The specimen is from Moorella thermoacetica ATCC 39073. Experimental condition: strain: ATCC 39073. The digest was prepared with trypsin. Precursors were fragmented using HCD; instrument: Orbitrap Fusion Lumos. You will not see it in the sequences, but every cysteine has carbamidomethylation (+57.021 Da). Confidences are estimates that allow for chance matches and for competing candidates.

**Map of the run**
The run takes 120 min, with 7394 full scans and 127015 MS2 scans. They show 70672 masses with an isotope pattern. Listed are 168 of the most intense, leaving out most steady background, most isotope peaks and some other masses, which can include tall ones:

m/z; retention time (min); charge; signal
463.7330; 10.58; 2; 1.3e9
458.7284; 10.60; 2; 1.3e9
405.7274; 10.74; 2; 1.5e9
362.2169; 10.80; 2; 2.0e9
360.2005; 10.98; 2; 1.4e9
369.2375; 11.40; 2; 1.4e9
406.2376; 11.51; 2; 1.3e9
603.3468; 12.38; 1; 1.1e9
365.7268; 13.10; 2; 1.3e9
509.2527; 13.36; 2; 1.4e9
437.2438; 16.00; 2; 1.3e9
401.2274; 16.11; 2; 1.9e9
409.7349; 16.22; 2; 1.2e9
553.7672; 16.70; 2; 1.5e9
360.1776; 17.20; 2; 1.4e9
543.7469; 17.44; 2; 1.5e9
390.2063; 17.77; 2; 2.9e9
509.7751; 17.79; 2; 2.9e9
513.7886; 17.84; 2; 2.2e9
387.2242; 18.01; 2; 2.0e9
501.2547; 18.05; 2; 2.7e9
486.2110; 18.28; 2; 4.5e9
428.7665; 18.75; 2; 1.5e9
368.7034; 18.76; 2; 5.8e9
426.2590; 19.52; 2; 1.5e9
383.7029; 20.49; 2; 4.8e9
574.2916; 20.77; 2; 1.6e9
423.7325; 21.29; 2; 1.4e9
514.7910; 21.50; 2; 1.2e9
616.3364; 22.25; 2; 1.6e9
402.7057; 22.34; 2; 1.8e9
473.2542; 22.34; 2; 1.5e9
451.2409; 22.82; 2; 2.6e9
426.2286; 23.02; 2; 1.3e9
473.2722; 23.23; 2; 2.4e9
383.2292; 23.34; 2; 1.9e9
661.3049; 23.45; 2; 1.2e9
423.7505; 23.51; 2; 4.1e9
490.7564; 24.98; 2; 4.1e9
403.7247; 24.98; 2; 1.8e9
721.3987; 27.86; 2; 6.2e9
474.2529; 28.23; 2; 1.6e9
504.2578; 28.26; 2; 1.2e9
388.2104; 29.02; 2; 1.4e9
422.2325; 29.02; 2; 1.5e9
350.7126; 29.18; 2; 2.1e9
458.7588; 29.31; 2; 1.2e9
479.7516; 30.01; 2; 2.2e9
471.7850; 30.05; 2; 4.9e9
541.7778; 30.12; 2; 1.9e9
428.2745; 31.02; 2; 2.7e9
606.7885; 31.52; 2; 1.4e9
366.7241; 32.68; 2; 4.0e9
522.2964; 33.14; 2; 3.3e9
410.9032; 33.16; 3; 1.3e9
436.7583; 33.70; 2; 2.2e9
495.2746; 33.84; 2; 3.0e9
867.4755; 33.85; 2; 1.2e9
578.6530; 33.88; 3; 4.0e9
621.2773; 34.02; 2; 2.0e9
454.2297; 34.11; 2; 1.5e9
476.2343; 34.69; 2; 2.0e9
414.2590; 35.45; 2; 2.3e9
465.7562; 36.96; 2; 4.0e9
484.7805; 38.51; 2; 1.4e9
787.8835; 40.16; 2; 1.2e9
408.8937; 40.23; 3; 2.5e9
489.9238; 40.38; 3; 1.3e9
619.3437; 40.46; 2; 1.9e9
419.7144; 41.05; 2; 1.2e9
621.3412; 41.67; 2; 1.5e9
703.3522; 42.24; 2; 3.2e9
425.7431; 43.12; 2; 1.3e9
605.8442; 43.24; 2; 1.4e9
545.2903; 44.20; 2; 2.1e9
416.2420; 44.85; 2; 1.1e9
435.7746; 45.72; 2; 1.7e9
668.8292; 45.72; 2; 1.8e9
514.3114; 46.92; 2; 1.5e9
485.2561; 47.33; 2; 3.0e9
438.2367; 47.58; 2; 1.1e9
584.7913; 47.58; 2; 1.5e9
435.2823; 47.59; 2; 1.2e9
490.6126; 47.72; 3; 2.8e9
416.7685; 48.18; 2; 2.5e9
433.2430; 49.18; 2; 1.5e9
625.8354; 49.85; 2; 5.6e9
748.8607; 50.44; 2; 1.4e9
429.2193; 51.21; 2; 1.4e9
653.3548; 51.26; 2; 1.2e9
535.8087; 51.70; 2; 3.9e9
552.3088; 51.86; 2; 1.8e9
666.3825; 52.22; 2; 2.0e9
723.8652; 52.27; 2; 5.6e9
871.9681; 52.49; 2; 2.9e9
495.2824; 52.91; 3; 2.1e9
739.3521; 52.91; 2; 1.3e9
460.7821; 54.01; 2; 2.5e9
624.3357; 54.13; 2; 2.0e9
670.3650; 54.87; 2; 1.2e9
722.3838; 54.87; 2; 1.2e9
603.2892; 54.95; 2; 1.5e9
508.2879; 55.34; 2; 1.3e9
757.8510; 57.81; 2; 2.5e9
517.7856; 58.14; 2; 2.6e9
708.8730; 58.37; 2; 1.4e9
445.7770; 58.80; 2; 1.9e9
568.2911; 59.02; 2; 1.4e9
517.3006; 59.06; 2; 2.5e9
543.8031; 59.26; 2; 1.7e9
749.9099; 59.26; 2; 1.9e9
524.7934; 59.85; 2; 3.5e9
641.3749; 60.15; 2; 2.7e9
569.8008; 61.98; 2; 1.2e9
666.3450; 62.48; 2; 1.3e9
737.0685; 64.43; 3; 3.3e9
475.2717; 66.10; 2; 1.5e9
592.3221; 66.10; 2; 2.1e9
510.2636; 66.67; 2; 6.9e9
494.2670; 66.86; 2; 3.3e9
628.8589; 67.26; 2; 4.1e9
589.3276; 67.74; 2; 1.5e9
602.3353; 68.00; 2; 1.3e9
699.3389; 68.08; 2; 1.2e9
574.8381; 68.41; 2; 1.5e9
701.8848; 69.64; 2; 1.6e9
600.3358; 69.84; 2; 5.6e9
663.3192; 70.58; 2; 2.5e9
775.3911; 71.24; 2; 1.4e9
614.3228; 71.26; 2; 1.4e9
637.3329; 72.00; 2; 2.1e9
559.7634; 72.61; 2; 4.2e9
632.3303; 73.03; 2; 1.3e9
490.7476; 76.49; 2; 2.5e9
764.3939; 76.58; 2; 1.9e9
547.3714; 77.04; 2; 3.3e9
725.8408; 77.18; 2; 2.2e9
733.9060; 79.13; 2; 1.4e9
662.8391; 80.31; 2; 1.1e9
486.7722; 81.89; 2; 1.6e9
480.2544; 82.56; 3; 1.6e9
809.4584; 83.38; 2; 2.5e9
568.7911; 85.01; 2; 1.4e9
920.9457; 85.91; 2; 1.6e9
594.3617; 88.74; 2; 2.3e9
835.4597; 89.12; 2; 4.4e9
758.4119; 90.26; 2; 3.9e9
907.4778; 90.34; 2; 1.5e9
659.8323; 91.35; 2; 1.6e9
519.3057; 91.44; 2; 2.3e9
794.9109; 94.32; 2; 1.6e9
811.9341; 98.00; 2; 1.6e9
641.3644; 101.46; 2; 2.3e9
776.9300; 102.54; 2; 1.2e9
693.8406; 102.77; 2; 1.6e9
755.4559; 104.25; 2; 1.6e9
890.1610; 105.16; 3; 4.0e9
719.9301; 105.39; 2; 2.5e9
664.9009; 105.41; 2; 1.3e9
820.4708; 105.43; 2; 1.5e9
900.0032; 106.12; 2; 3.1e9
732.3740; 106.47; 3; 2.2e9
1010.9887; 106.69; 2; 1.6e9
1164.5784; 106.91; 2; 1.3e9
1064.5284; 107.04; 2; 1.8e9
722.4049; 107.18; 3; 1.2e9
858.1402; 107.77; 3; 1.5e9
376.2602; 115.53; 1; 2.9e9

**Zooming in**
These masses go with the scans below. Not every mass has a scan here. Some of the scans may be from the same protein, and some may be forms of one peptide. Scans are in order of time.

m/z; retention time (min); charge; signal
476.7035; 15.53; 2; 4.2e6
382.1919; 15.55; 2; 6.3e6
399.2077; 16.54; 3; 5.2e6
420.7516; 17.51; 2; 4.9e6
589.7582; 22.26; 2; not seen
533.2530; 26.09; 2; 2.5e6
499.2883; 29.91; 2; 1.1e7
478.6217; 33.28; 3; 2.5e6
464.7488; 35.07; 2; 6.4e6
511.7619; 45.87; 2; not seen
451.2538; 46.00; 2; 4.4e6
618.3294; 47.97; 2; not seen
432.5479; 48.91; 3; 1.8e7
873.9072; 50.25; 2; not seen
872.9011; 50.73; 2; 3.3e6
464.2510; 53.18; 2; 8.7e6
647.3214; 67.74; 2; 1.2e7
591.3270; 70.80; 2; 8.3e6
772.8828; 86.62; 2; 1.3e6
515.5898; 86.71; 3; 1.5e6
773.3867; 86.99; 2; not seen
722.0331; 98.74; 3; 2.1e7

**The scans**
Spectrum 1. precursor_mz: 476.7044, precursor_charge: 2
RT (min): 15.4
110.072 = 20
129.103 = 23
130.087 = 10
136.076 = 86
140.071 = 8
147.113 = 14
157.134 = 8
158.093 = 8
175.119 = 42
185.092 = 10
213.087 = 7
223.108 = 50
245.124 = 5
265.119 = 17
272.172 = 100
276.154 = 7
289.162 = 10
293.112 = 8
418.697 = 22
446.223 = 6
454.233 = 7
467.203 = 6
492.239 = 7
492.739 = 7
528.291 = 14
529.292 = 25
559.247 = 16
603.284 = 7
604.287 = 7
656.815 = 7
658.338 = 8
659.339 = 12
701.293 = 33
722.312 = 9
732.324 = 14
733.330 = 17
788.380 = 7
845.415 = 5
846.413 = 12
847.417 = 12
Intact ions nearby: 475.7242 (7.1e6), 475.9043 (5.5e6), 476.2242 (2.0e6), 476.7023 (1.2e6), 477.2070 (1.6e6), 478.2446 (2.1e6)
Top candidate: ETYGDDPR
Match probability: 0.75
Other candidates: none close
Assignments: 175.12 (y1), 272.17 (y2), 559.25 (y5), 722.31 (y6), 158.09 (y1-NH3), 213.09 (b2-H2O), 136.08 (immonium Y)

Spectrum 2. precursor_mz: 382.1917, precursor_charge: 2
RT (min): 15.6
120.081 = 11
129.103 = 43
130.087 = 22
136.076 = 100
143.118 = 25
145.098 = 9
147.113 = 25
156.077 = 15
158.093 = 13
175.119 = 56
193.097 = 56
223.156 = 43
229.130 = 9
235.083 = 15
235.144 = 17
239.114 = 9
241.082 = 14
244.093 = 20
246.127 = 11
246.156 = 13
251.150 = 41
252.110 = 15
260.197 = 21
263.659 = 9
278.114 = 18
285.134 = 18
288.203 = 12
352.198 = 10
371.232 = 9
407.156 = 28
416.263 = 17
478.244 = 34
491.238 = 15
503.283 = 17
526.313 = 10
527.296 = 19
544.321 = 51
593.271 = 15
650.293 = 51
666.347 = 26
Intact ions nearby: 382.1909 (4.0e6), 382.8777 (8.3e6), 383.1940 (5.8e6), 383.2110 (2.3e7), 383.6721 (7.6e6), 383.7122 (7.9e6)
Top candidate: LGDTMAR
Match probability: 0.99
Other candidates: none close
Assignments: 175.12 (y1), 246.16 (y2), 478.24 (y4), 593.27 (y5), 650.29 (y6), 158.09 (y1-NH3), 229.13 (y2-NH3), 143.12 (a2)

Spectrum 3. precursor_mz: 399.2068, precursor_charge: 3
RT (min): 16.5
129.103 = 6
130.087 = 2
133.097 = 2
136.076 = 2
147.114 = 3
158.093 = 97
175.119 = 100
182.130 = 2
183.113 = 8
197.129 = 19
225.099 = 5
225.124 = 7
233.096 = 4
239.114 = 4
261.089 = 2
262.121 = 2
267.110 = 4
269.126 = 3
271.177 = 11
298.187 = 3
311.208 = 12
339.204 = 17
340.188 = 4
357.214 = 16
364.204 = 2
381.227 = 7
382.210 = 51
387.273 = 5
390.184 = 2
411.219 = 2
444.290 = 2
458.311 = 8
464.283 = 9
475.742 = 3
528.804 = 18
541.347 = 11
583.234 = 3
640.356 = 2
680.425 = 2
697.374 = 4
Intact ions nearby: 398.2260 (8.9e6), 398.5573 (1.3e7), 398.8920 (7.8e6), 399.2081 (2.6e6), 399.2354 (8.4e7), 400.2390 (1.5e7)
Top candidate: QVEEDHALVR
Match probability: 0.90
Other candidates: none close
Assignments: 175.12 (y1), 387.27 (y3), 458.31 (y4), 298.19 (y5++), 158.09 (y1-NH3), 411.22 (y7-H2O++), 475.74 (y8-H2O++), 583.23 (b5-H2O)

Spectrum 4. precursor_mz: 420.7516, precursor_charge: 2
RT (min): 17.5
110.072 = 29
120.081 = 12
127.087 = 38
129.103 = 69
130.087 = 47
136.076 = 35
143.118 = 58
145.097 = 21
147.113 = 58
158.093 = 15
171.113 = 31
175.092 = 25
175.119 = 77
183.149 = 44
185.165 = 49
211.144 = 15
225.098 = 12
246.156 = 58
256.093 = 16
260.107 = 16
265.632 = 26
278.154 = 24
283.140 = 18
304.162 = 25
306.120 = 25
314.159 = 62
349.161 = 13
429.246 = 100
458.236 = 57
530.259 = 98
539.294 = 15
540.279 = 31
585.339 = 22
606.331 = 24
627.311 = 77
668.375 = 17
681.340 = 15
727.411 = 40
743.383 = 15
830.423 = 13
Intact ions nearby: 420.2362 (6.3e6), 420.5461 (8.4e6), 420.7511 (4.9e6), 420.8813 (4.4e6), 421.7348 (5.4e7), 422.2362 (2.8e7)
Top candidate: LGIQPGQK
Match probability: 0.85
Other candidates: none close
Assignments: 147.11 (y1), 429.25 (y4), 727.41 (y7), 171.11 (b2), 129.10 (y1-H2O), 130.09 (y1-NH3), 540.28 (y5-NH3), 143.12 (a2), 283.14 (int(QPG))

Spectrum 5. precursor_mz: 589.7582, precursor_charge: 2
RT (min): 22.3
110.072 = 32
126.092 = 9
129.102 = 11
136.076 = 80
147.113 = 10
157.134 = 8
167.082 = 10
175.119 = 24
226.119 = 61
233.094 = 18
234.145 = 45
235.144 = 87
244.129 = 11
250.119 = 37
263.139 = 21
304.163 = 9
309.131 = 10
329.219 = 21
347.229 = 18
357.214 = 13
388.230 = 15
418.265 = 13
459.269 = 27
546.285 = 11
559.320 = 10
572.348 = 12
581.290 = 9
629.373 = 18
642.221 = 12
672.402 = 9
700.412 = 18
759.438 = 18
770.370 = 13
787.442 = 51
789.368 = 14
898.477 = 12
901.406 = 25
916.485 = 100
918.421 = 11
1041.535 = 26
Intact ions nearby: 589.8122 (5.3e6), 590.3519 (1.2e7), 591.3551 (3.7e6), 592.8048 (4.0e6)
Top candidate: NYMEDEHIK
Match probability: 0.90
Other candidates: none close
Assignments: 147.11 (y1), 770.37 (y6), 901.41 (y7), 129.10 (y1-H2O), 250.12 (a2), 110.07 (immonium H), 136.08 (immonium Y)

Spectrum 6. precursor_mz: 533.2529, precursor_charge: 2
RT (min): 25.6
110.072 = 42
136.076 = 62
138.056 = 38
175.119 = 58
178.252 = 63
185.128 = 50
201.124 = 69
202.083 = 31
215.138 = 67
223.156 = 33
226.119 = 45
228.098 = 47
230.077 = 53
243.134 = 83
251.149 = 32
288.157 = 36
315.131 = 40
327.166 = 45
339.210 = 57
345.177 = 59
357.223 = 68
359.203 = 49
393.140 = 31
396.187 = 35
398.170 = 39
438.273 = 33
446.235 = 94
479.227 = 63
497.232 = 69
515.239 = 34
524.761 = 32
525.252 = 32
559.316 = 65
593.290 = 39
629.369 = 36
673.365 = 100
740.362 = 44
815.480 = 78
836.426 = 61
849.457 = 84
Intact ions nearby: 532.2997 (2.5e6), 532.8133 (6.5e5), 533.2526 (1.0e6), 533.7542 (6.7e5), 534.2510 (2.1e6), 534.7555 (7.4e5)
Top candidate: NDYNLSPSR
Match probability: 0.99
Other candidates: none close
Assignments: 175.12 (y1), 359.20 (y3), 446.24 (y4), 559.32 (y5), 673.37 (y6), 836.43 (y7), 230.08 (b2), 393.14 (b3), 202.08 (a2), 136.08 (immonium Y)

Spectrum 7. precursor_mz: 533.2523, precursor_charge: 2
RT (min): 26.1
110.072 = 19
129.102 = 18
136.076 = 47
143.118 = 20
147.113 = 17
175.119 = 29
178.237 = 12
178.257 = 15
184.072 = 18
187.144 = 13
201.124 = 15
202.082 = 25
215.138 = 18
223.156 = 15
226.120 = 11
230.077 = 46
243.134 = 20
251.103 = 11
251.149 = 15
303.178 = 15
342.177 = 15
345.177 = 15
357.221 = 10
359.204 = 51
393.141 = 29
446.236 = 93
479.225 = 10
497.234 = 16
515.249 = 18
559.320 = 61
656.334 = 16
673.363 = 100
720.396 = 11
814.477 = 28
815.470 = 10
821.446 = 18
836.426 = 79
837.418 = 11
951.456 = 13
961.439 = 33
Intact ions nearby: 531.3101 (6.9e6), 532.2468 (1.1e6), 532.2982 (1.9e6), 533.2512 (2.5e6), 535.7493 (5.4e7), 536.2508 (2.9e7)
Same precursor as scan 6. The peaks in common include scan 6's b2, b3, y1, y3, y4, y5, y6 and y7.
Top candidate: NDYNLSPSR
Match probability: 0.99
Other candidates: none close
Assignments: 175.12 (y1), 359.20 (y3), 446.24 (y4), 559.32 (y5), 673.36 (y6), 836.43 (y7), 951.46 (y8), 230.08 (b2), 393.14 (b3), 342.18 (y3-NH3), 656.33 (y6-NH3), 202.08 (a2), 201.12 (int(LS)), 136.08 (immonium Y)

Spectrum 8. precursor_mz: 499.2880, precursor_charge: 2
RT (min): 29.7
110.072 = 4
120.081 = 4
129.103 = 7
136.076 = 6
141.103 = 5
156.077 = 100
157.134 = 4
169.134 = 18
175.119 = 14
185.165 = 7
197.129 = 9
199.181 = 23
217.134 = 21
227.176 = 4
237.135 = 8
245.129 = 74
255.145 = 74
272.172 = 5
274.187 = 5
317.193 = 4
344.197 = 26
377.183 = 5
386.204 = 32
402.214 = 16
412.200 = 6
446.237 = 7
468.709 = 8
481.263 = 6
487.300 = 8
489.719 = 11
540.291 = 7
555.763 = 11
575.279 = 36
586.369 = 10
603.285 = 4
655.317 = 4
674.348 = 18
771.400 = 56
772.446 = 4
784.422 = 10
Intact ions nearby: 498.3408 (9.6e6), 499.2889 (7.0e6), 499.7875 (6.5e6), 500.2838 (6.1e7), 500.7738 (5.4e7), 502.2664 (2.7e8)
Top candidate: IIPVEEAAR
Match probability: 0.99
Other candidates: none close
Assignments: 175.12 (y1), 317.19 (y3), 446.24 (y4), 575.28 (y5), 674.35 (y6), 771.40 (y7), 386.20 (y7++), 227.18 (b2), 199.18 (a2)

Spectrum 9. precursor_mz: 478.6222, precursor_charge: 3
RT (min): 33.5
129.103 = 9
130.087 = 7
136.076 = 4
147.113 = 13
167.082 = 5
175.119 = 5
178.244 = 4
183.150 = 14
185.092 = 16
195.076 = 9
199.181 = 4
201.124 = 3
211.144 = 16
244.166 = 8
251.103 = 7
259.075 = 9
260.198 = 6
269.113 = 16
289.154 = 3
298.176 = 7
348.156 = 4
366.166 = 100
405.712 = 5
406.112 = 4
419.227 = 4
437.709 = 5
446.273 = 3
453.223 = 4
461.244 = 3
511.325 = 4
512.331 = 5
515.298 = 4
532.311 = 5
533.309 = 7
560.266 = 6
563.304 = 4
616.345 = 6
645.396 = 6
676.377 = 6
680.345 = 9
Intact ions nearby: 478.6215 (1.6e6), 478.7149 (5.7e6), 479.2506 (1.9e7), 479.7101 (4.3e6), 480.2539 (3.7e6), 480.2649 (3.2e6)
Top candidate: KHPAEILLINASK
Match probability: 0.90
Other candidates: none close
Assignments: 147.11 (y1), 419.23 (y4), 532.31 (y5), 645.40 (y6), 676.38 (b6), 129.10 (y1-H2O), 130.09 (y1-NH3)

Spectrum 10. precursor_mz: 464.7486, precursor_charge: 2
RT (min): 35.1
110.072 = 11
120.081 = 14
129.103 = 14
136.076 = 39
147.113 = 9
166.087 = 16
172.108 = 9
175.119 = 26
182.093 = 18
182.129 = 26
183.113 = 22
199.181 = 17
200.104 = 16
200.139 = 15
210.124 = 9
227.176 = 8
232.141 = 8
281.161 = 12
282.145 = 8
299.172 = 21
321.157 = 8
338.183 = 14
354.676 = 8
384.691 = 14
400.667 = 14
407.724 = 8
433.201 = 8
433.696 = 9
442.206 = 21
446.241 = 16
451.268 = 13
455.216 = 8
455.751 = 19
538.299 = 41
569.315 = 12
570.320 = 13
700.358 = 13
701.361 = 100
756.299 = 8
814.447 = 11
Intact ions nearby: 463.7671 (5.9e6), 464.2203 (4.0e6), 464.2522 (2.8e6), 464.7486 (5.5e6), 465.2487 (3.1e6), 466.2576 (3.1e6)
Top candidate: QVYSIYR
Match probability: 0.65
Other candidates: QVYSLYR (0.35)
Leucine and isoleucine cannot be told apart here.
Assignments under the best match: 175.12 (y1), 338.18 (y2), 451.27 (y3), 538.30 (y4), 701.36 (y5), 321.16 (y2-NH3), 210.12 (b2-H2O), 200.14 (a2), 136.08 (immonium Y)

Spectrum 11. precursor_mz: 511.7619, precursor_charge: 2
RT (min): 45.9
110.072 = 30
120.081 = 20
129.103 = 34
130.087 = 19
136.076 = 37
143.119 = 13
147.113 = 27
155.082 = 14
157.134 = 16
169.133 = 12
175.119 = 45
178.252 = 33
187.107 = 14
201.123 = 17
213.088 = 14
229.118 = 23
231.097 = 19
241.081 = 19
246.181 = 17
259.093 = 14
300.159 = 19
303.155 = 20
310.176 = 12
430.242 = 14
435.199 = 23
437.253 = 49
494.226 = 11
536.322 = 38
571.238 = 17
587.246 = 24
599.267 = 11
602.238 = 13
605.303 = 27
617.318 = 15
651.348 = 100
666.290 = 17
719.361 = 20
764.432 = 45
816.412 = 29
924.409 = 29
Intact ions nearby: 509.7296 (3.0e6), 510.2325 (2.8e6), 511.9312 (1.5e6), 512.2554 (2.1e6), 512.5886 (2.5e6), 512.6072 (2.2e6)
Top candidate: EEIDVYVR
Match probability: 0.99
Other candidates: none close
Assignments: 175.12 (y1), 437.25 (y3), 536.32 (y4), 651.35 (y5), 764.43 (y6), 259.09 (b2), 241.08 (b2-H2O), 231.10 (a2), 136.08 (immonium Y)

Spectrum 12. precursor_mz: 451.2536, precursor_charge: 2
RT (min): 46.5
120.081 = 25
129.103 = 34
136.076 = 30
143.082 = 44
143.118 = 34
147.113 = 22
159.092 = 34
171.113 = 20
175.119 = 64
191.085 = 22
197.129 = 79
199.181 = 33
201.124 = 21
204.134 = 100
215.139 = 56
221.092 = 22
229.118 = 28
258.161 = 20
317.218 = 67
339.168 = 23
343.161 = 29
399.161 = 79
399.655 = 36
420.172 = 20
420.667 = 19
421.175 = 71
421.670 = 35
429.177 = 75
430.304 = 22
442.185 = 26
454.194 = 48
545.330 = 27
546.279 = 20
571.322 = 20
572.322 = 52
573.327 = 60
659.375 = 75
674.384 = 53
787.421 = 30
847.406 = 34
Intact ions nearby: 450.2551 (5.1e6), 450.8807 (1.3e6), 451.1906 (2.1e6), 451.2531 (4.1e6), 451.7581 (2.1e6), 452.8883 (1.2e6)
Top candidate: ELNDILGK
Match probability: 0.99
Other candidates: none close
Assignments: 147.11 (y1), 204.13 (y2), 317.22 (y3), 430.30 (y4), 545.33 (y5), 659.38 (y6), 129.10 (y1-H2O), 339.17 (b3-H2O), 454.19 (b4-H2O), 215.14 (a2), 343.16 (int(LND))

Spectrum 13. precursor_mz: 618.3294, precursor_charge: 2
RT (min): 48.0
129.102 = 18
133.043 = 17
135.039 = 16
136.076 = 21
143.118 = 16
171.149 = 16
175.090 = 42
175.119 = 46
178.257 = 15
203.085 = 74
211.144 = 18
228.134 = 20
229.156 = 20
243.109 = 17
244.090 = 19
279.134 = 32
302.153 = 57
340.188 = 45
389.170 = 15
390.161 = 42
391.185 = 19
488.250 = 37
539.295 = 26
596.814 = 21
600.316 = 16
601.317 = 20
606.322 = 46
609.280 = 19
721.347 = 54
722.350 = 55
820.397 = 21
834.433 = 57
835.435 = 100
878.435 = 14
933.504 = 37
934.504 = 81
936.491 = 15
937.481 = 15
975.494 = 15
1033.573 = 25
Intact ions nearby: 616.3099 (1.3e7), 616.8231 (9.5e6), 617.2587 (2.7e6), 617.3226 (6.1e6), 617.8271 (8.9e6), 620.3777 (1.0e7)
Top candidate: MAVVLDTGSVSR at M+1
Match probability: 0.99
Other candidates: none close
Assignments: 175.12 (y1), 606.32 (y6), 721.35 (y7), 834.43 (y8), 933.50 (y9), 203.09 (b2), 302.15 (b3), 488.25 (y5-NH3), 175.09 (a2), 722.35 (y7 isotope), 835.44 (y8 isotope), 934.50 (y9 isotope)

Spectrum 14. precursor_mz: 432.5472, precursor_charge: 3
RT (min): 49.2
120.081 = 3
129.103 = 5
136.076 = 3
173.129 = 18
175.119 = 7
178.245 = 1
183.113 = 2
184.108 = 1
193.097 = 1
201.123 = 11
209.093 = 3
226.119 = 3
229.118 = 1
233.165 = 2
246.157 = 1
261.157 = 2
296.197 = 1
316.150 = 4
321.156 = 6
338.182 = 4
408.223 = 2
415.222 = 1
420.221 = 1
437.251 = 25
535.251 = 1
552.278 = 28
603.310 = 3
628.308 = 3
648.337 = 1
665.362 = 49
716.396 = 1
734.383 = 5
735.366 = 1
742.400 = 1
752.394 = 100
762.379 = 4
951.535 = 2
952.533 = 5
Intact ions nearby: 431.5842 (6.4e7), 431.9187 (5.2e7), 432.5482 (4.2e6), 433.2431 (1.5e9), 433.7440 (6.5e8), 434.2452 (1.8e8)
Top candidate: LSDVFEDEIAR at M+2
Match probability: 0.65
Other candidates: none close
Assignments: 175.12 (y1), 246.16 (y2), 603.31 (y5), 201.12 (b2), 316.15 (b3), 415.22 (b4), 183.11 (b2-H2O), 173.13 (a2), 120.08 (immonium F)

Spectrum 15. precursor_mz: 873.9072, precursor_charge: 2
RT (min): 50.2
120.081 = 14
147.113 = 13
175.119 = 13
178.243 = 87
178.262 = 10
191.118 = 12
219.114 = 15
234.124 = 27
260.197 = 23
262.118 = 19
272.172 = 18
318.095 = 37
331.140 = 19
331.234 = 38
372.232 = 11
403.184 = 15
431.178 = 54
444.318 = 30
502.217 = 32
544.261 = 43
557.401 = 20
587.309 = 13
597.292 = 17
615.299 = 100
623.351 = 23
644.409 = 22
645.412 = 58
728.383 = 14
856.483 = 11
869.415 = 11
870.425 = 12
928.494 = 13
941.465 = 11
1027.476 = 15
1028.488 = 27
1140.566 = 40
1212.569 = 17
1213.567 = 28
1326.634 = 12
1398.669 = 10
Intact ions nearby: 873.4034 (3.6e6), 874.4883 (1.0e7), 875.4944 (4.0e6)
Top candidate: FAEGQGQSAGEFYTPR at M+2
Match probability: 0.85
Other candidates: none close
Assignments: 175.12 (y1), 272.17 (y2), 869.42 (y7), 1027.48 (y9), 1212.57 (y11), 219.11 (b2), 191.12 (a2), 120.08 (immonium F), 870.43 (y7 isotope), 1028.49 (y9 isotope), 1213.57 (y11 isotope)

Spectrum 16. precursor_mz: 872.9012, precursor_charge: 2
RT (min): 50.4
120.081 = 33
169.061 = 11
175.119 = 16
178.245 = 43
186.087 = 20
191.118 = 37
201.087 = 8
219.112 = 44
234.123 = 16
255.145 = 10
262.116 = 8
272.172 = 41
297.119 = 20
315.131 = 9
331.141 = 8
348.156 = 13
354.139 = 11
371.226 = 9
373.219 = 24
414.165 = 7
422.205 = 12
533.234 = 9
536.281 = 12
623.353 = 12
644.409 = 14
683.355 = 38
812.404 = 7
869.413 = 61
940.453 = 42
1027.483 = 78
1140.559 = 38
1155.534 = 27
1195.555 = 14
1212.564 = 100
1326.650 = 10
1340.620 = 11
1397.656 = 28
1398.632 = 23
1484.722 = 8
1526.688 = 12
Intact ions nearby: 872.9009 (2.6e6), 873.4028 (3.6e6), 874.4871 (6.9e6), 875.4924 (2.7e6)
Top candidate: FAEGQGQSAGEFYTPR
Match probability: 0.99
Other candidates: none close
Assignments: 175.12 (y1), 272.17 (y2), 373.22 (y3), 536.28 (y4), 683.36 (y5), 812.40 (y6), 869.41 (y7), 940.45 (y8), 1027.48 (y9), 1155.53 (y10), 1212.56 (y11), 1340.62 (y12), 1397.66 (y13), 1526.69 (y14), 219.11 (b2), 348.16 (b3), 533.23 (b5), 255.15 (y2-NH3), 191.12 (a2), 186.09 (int(GQ)), 201.09 (int(AE)), 297.12 (int(EGQ-H2O)), 315.13 (int(EGQ)), 120.08 (immonium F)

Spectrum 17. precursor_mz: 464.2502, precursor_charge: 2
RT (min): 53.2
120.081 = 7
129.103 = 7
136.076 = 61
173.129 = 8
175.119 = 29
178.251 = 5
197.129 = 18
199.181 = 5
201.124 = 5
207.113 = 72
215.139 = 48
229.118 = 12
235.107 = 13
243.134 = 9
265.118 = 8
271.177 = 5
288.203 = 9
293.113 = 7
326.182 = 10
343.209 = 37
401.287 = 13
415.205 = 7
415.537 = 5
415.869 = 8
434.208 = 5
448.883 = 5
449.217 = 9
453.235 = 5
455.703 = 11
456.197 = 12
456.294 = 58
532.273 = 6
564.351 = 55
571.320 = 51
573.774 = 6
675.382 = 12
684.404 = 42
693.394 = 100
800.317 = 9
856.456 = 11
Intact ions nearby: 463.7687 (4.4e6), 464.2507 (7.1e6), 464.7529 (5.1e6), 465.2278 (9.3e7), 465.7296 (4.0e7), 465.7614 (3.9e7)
Top candidate: AYEYLLR
Match probability: 0.99
Other candidates: none close
Assignments: 175.12 (y1), 288.20 (y2), 401.29 (y3), 564.35 (y4), 693.39 (y5), 856.46 (y6), 235.11 (b2), 271.18 (y2-NH3), 675.38 (y5-H2O), 207.11 (a2), 265.12 (int(YE-CO)), 293.11 (int(YE)), 136.08 (immonium Y)
Likely interfering peptide: EILDLPAR, 2+, precursor 463.77. Ions: 243.13 (b2), 343.21 (y3), 456.29 (y4), 571.32 (y5), 684.40 (y6)

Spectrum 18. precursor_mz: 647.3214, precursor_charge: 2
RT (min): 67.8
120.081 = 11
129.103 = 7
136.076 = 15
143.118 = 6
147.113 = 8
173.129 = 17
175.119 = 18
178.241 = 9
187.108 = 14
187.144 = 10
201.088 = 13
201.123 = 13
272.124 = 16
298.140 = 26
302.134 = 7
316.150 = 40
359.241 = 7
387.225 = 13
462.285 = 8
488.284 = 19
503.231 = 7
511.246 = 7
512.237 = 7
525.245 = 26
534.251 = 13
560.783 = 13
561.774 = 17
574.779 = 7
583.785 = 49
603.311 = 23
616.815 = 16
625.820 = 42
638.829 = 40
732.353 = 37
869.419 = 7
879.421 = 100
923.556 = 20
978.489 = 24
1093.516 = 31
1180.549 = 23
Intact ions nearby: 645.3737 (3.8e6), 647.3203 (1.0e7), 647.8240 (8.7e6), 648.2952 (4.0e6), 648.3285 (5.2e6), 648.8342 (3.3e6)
Top candidate: LSDVFEDEIAR
Match probability: 0.99
Other candidates: none close
Assignments: 175.12 (y1), 359.24 (y3), 488.28 (y4), 603.31 (y5), 732.35 (y6), 879.42 (y7), 978.49 (y8), 1093.52 (y9), 1180.55 (y10), 201.12 (b2), 316.15 (b3), 298.14 (b3-H2O), 173.13 (a2), 302.13 (int(SDV)), 120.08 (immonium F)

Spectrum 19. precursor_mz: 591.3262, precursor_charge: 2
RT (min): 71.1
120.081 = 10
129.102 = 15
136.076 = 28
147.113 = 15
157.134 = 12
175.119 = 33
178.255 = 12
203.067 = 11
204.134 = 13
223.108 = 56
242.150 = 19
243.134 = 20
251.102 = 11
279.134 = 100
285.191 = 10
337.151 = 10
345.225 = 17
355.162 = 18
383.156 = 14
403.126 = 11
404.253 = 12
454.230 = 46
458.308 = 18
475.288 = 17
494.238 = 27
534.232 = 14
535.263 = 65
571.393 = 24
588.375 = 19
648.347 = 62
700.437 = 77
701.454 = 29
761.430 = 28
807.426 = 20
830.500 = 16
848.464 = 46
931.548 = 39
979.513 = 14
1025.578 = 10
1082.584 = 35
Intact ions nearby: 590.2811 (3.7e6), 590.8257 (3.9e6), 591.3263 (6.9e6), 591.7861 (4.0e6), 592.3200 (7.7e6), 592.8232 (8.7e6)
Top candidate: SYTELLAGSLK
Match probability: 0.99
Other candidates: none close
Assignments: 147.11 (y1), 404.25 (y4), 475.29 (y5), 588.38 (y6), 701.45 (y7), 830.50 (y8), 931.55 (y9), 251.10 (b2), 129.10 (y1-H2O), 223.11 (a2), 242.15 (int(LAG)), 136.08 (immonium Y)

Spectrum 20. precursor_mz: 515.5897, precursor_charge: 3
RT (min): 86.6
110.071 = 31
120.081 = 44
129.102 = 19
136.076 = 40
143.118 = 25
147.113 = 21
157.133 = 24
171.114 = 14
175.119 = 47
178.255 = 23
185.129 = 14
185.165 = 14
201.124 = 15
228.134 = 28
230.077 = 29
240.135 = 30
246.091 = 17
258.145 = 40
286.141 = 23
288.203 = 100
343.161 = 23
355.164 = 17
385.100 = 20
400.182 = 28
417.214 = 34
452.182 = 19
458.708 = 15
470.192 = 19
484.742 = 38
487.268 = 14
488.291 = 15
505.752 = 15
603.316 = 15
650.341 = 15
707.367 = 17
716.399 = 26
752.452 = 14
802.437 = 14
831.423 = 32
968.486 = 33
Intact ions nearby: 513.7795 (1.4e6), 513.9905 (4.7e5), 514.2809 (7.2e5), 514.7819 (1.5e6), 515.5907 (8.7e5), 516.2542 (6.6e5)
Top candidate: MNAFIHDLEADIR
Match probability: 0.99
Other candidates: none close
Assignments: 175.12 (y1), 288.20 (y2), 603.32 (y5), 716.40 (y6), 831.42 (y7), 968.49 (y8), 484.74 (y8++), 650.34 (y11++), 707.37 (y12++), 246.09 (b2), 110.07 (immonium H), 120.08 (immonium F)

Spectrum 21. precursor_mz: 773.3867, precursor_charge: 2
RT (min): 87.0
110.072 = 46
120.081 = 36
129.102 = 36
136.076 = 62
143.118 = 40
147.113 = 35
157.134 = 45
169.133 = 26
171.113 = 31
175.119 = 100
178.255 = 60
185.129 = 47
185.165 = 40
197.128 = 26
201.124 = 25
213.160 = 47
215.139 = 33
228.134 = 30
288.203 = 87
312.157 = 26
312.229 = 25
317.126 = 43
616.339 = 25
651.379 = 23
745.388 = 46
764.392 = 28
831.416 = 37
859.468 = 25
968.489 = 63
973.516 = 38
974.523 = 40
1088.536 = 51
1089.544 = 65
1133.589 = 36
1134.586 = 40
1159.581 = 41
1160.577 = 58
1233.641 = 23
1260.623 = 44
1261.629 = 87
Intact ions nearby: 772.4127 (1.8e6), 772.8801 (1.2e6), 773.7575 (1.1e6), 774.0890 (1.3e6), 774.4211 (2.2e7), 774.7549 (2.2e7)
Top candidate: MNAFIHDLEADIR at M+1
Match probability: 0.55
Other candidates: none close
Assignments: 175.12 (y1), 288.20 (y2), 831.42 (y7), 968.49 (y8), 317.13 (b3), 110.07 (immonium H), 120.08 (immonium F)

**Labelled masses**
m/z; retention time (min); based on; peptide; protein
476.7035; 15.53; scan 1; ETYGDDPR (uncertain); site-specific DNA-methyltransferase (adenine-specific) (Q2RHW5), if the peptide is right
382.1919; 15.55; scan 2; LGDTMAR; site-specific DNA-methyltransferase (adenine-specific) (Q2RHW5)
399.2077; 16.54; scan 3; QVEEDHALVR; site-specific DNA-methyltransferase (adenine-specific) (Q2RHW5)
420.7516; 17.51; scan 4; LGIQPGQK; Transcriptional regulator, AbrB family (Q2RLV1)
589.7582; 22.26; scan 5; NYMEDEHIK; site-specific DNA-methyltransferase (adenine-specific) (Q2RHW5)
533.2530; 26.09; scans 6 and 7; NDYNLSPSR; site-specific DNA-methyltransferase (adenine-specific) (Q2RHW5)
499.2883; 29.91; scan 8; IIPVEEAAR; site-specific DNA-methyltransferase (adenine-specific) (Q2RHW5)
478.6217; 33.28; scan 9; KHPAEILLINASK; site-specific DNA-methyltransferase (adenine-specific) (Q2RHW5)
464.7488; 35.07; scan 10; QVYSIYR (I or L uncertain); site-specific DNA-methyltransferase (adenine-specific) (Q2RHW5)
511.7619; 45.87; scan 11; EEIDVYVR; Transcriptional regulator, AbrB family (Q2RLV1)
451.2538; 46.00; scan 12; ELNDILGK; site-specific DNA-methyltransferase (adenine-specific) (Q2RHW5)
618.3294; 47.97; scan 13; MAVVLDTGSVSR at M+1; site-specific DNA-methyltransferase (adenine-specific) (Q2RHW5)
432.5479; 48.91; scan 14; LSDVFEDEIAR at M+2 (uncertain); site-specific DNA-methyltransferase (adenine-specific) (Q2RHW5), if the peptide is right
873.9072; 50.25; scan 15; FAEGQGQSAGEFYTPR at M+2; site-specific DNA-methyltransferase (adenine-specific) (Q2RHW5)
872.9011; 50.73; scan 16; FAEGQGQSAGEFYTPR; site-specific DNA-methyltransferase (adenine-specific) (Q2RHW5)
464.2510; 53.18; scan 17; AYEYLLR; site-specific DNA-methyltransferase (adenine-specific) (Q2RHW5)
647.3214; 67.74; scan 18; LSDVFEDEIAR; site-specific DNA-methyltransferase (adenine-specific) (Q2RHW5)
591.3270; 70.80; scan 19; SYTELLAGSLK; Transcriptional regulator, AbrB family (Q2RLV1)
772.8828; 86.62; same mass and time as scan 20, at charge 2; MNAFIHDLEADIR; site-specific DNA-methyltransferase (adenine-specific) (Q2RHW5)
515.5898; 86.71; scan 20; MNAFIHDLEADIR; site-specific DNA-methyltransferase (adenine-specific) (Q2RHW5)
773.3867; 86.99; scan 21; MNAFIHDLEADIR at M+1 (uncertain); site-specific DNA-methyltransferase (adenine-specific) (Q2RHW5), if the peptide is right
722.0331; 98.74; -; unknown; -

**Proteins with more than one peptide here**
- Scans 2, 3, 5, 6, 7, 8, 9, 10, 12, 13, 15, 16, 17, 18 and 20: 13 peptides of site-specific DNA-methyltransferase (adenine-specific) (Moth_1672, Q2RHW5). These scans cover residues 45-55, 70-79, 165-171, 173-188, 254-273, 341-352, 403-415, 424-439, 450-467 and 500-507 of its 516 residues. Scans 1, 14 and 21 may belong here too.
- Scans 4, 11 and 19: 3 peptides of Transcriptional regulator, AbrB family (Moth_0253, Q2RLV1). These scans cover residues 24-31, 49-59 and 67-74 of its 85 residues.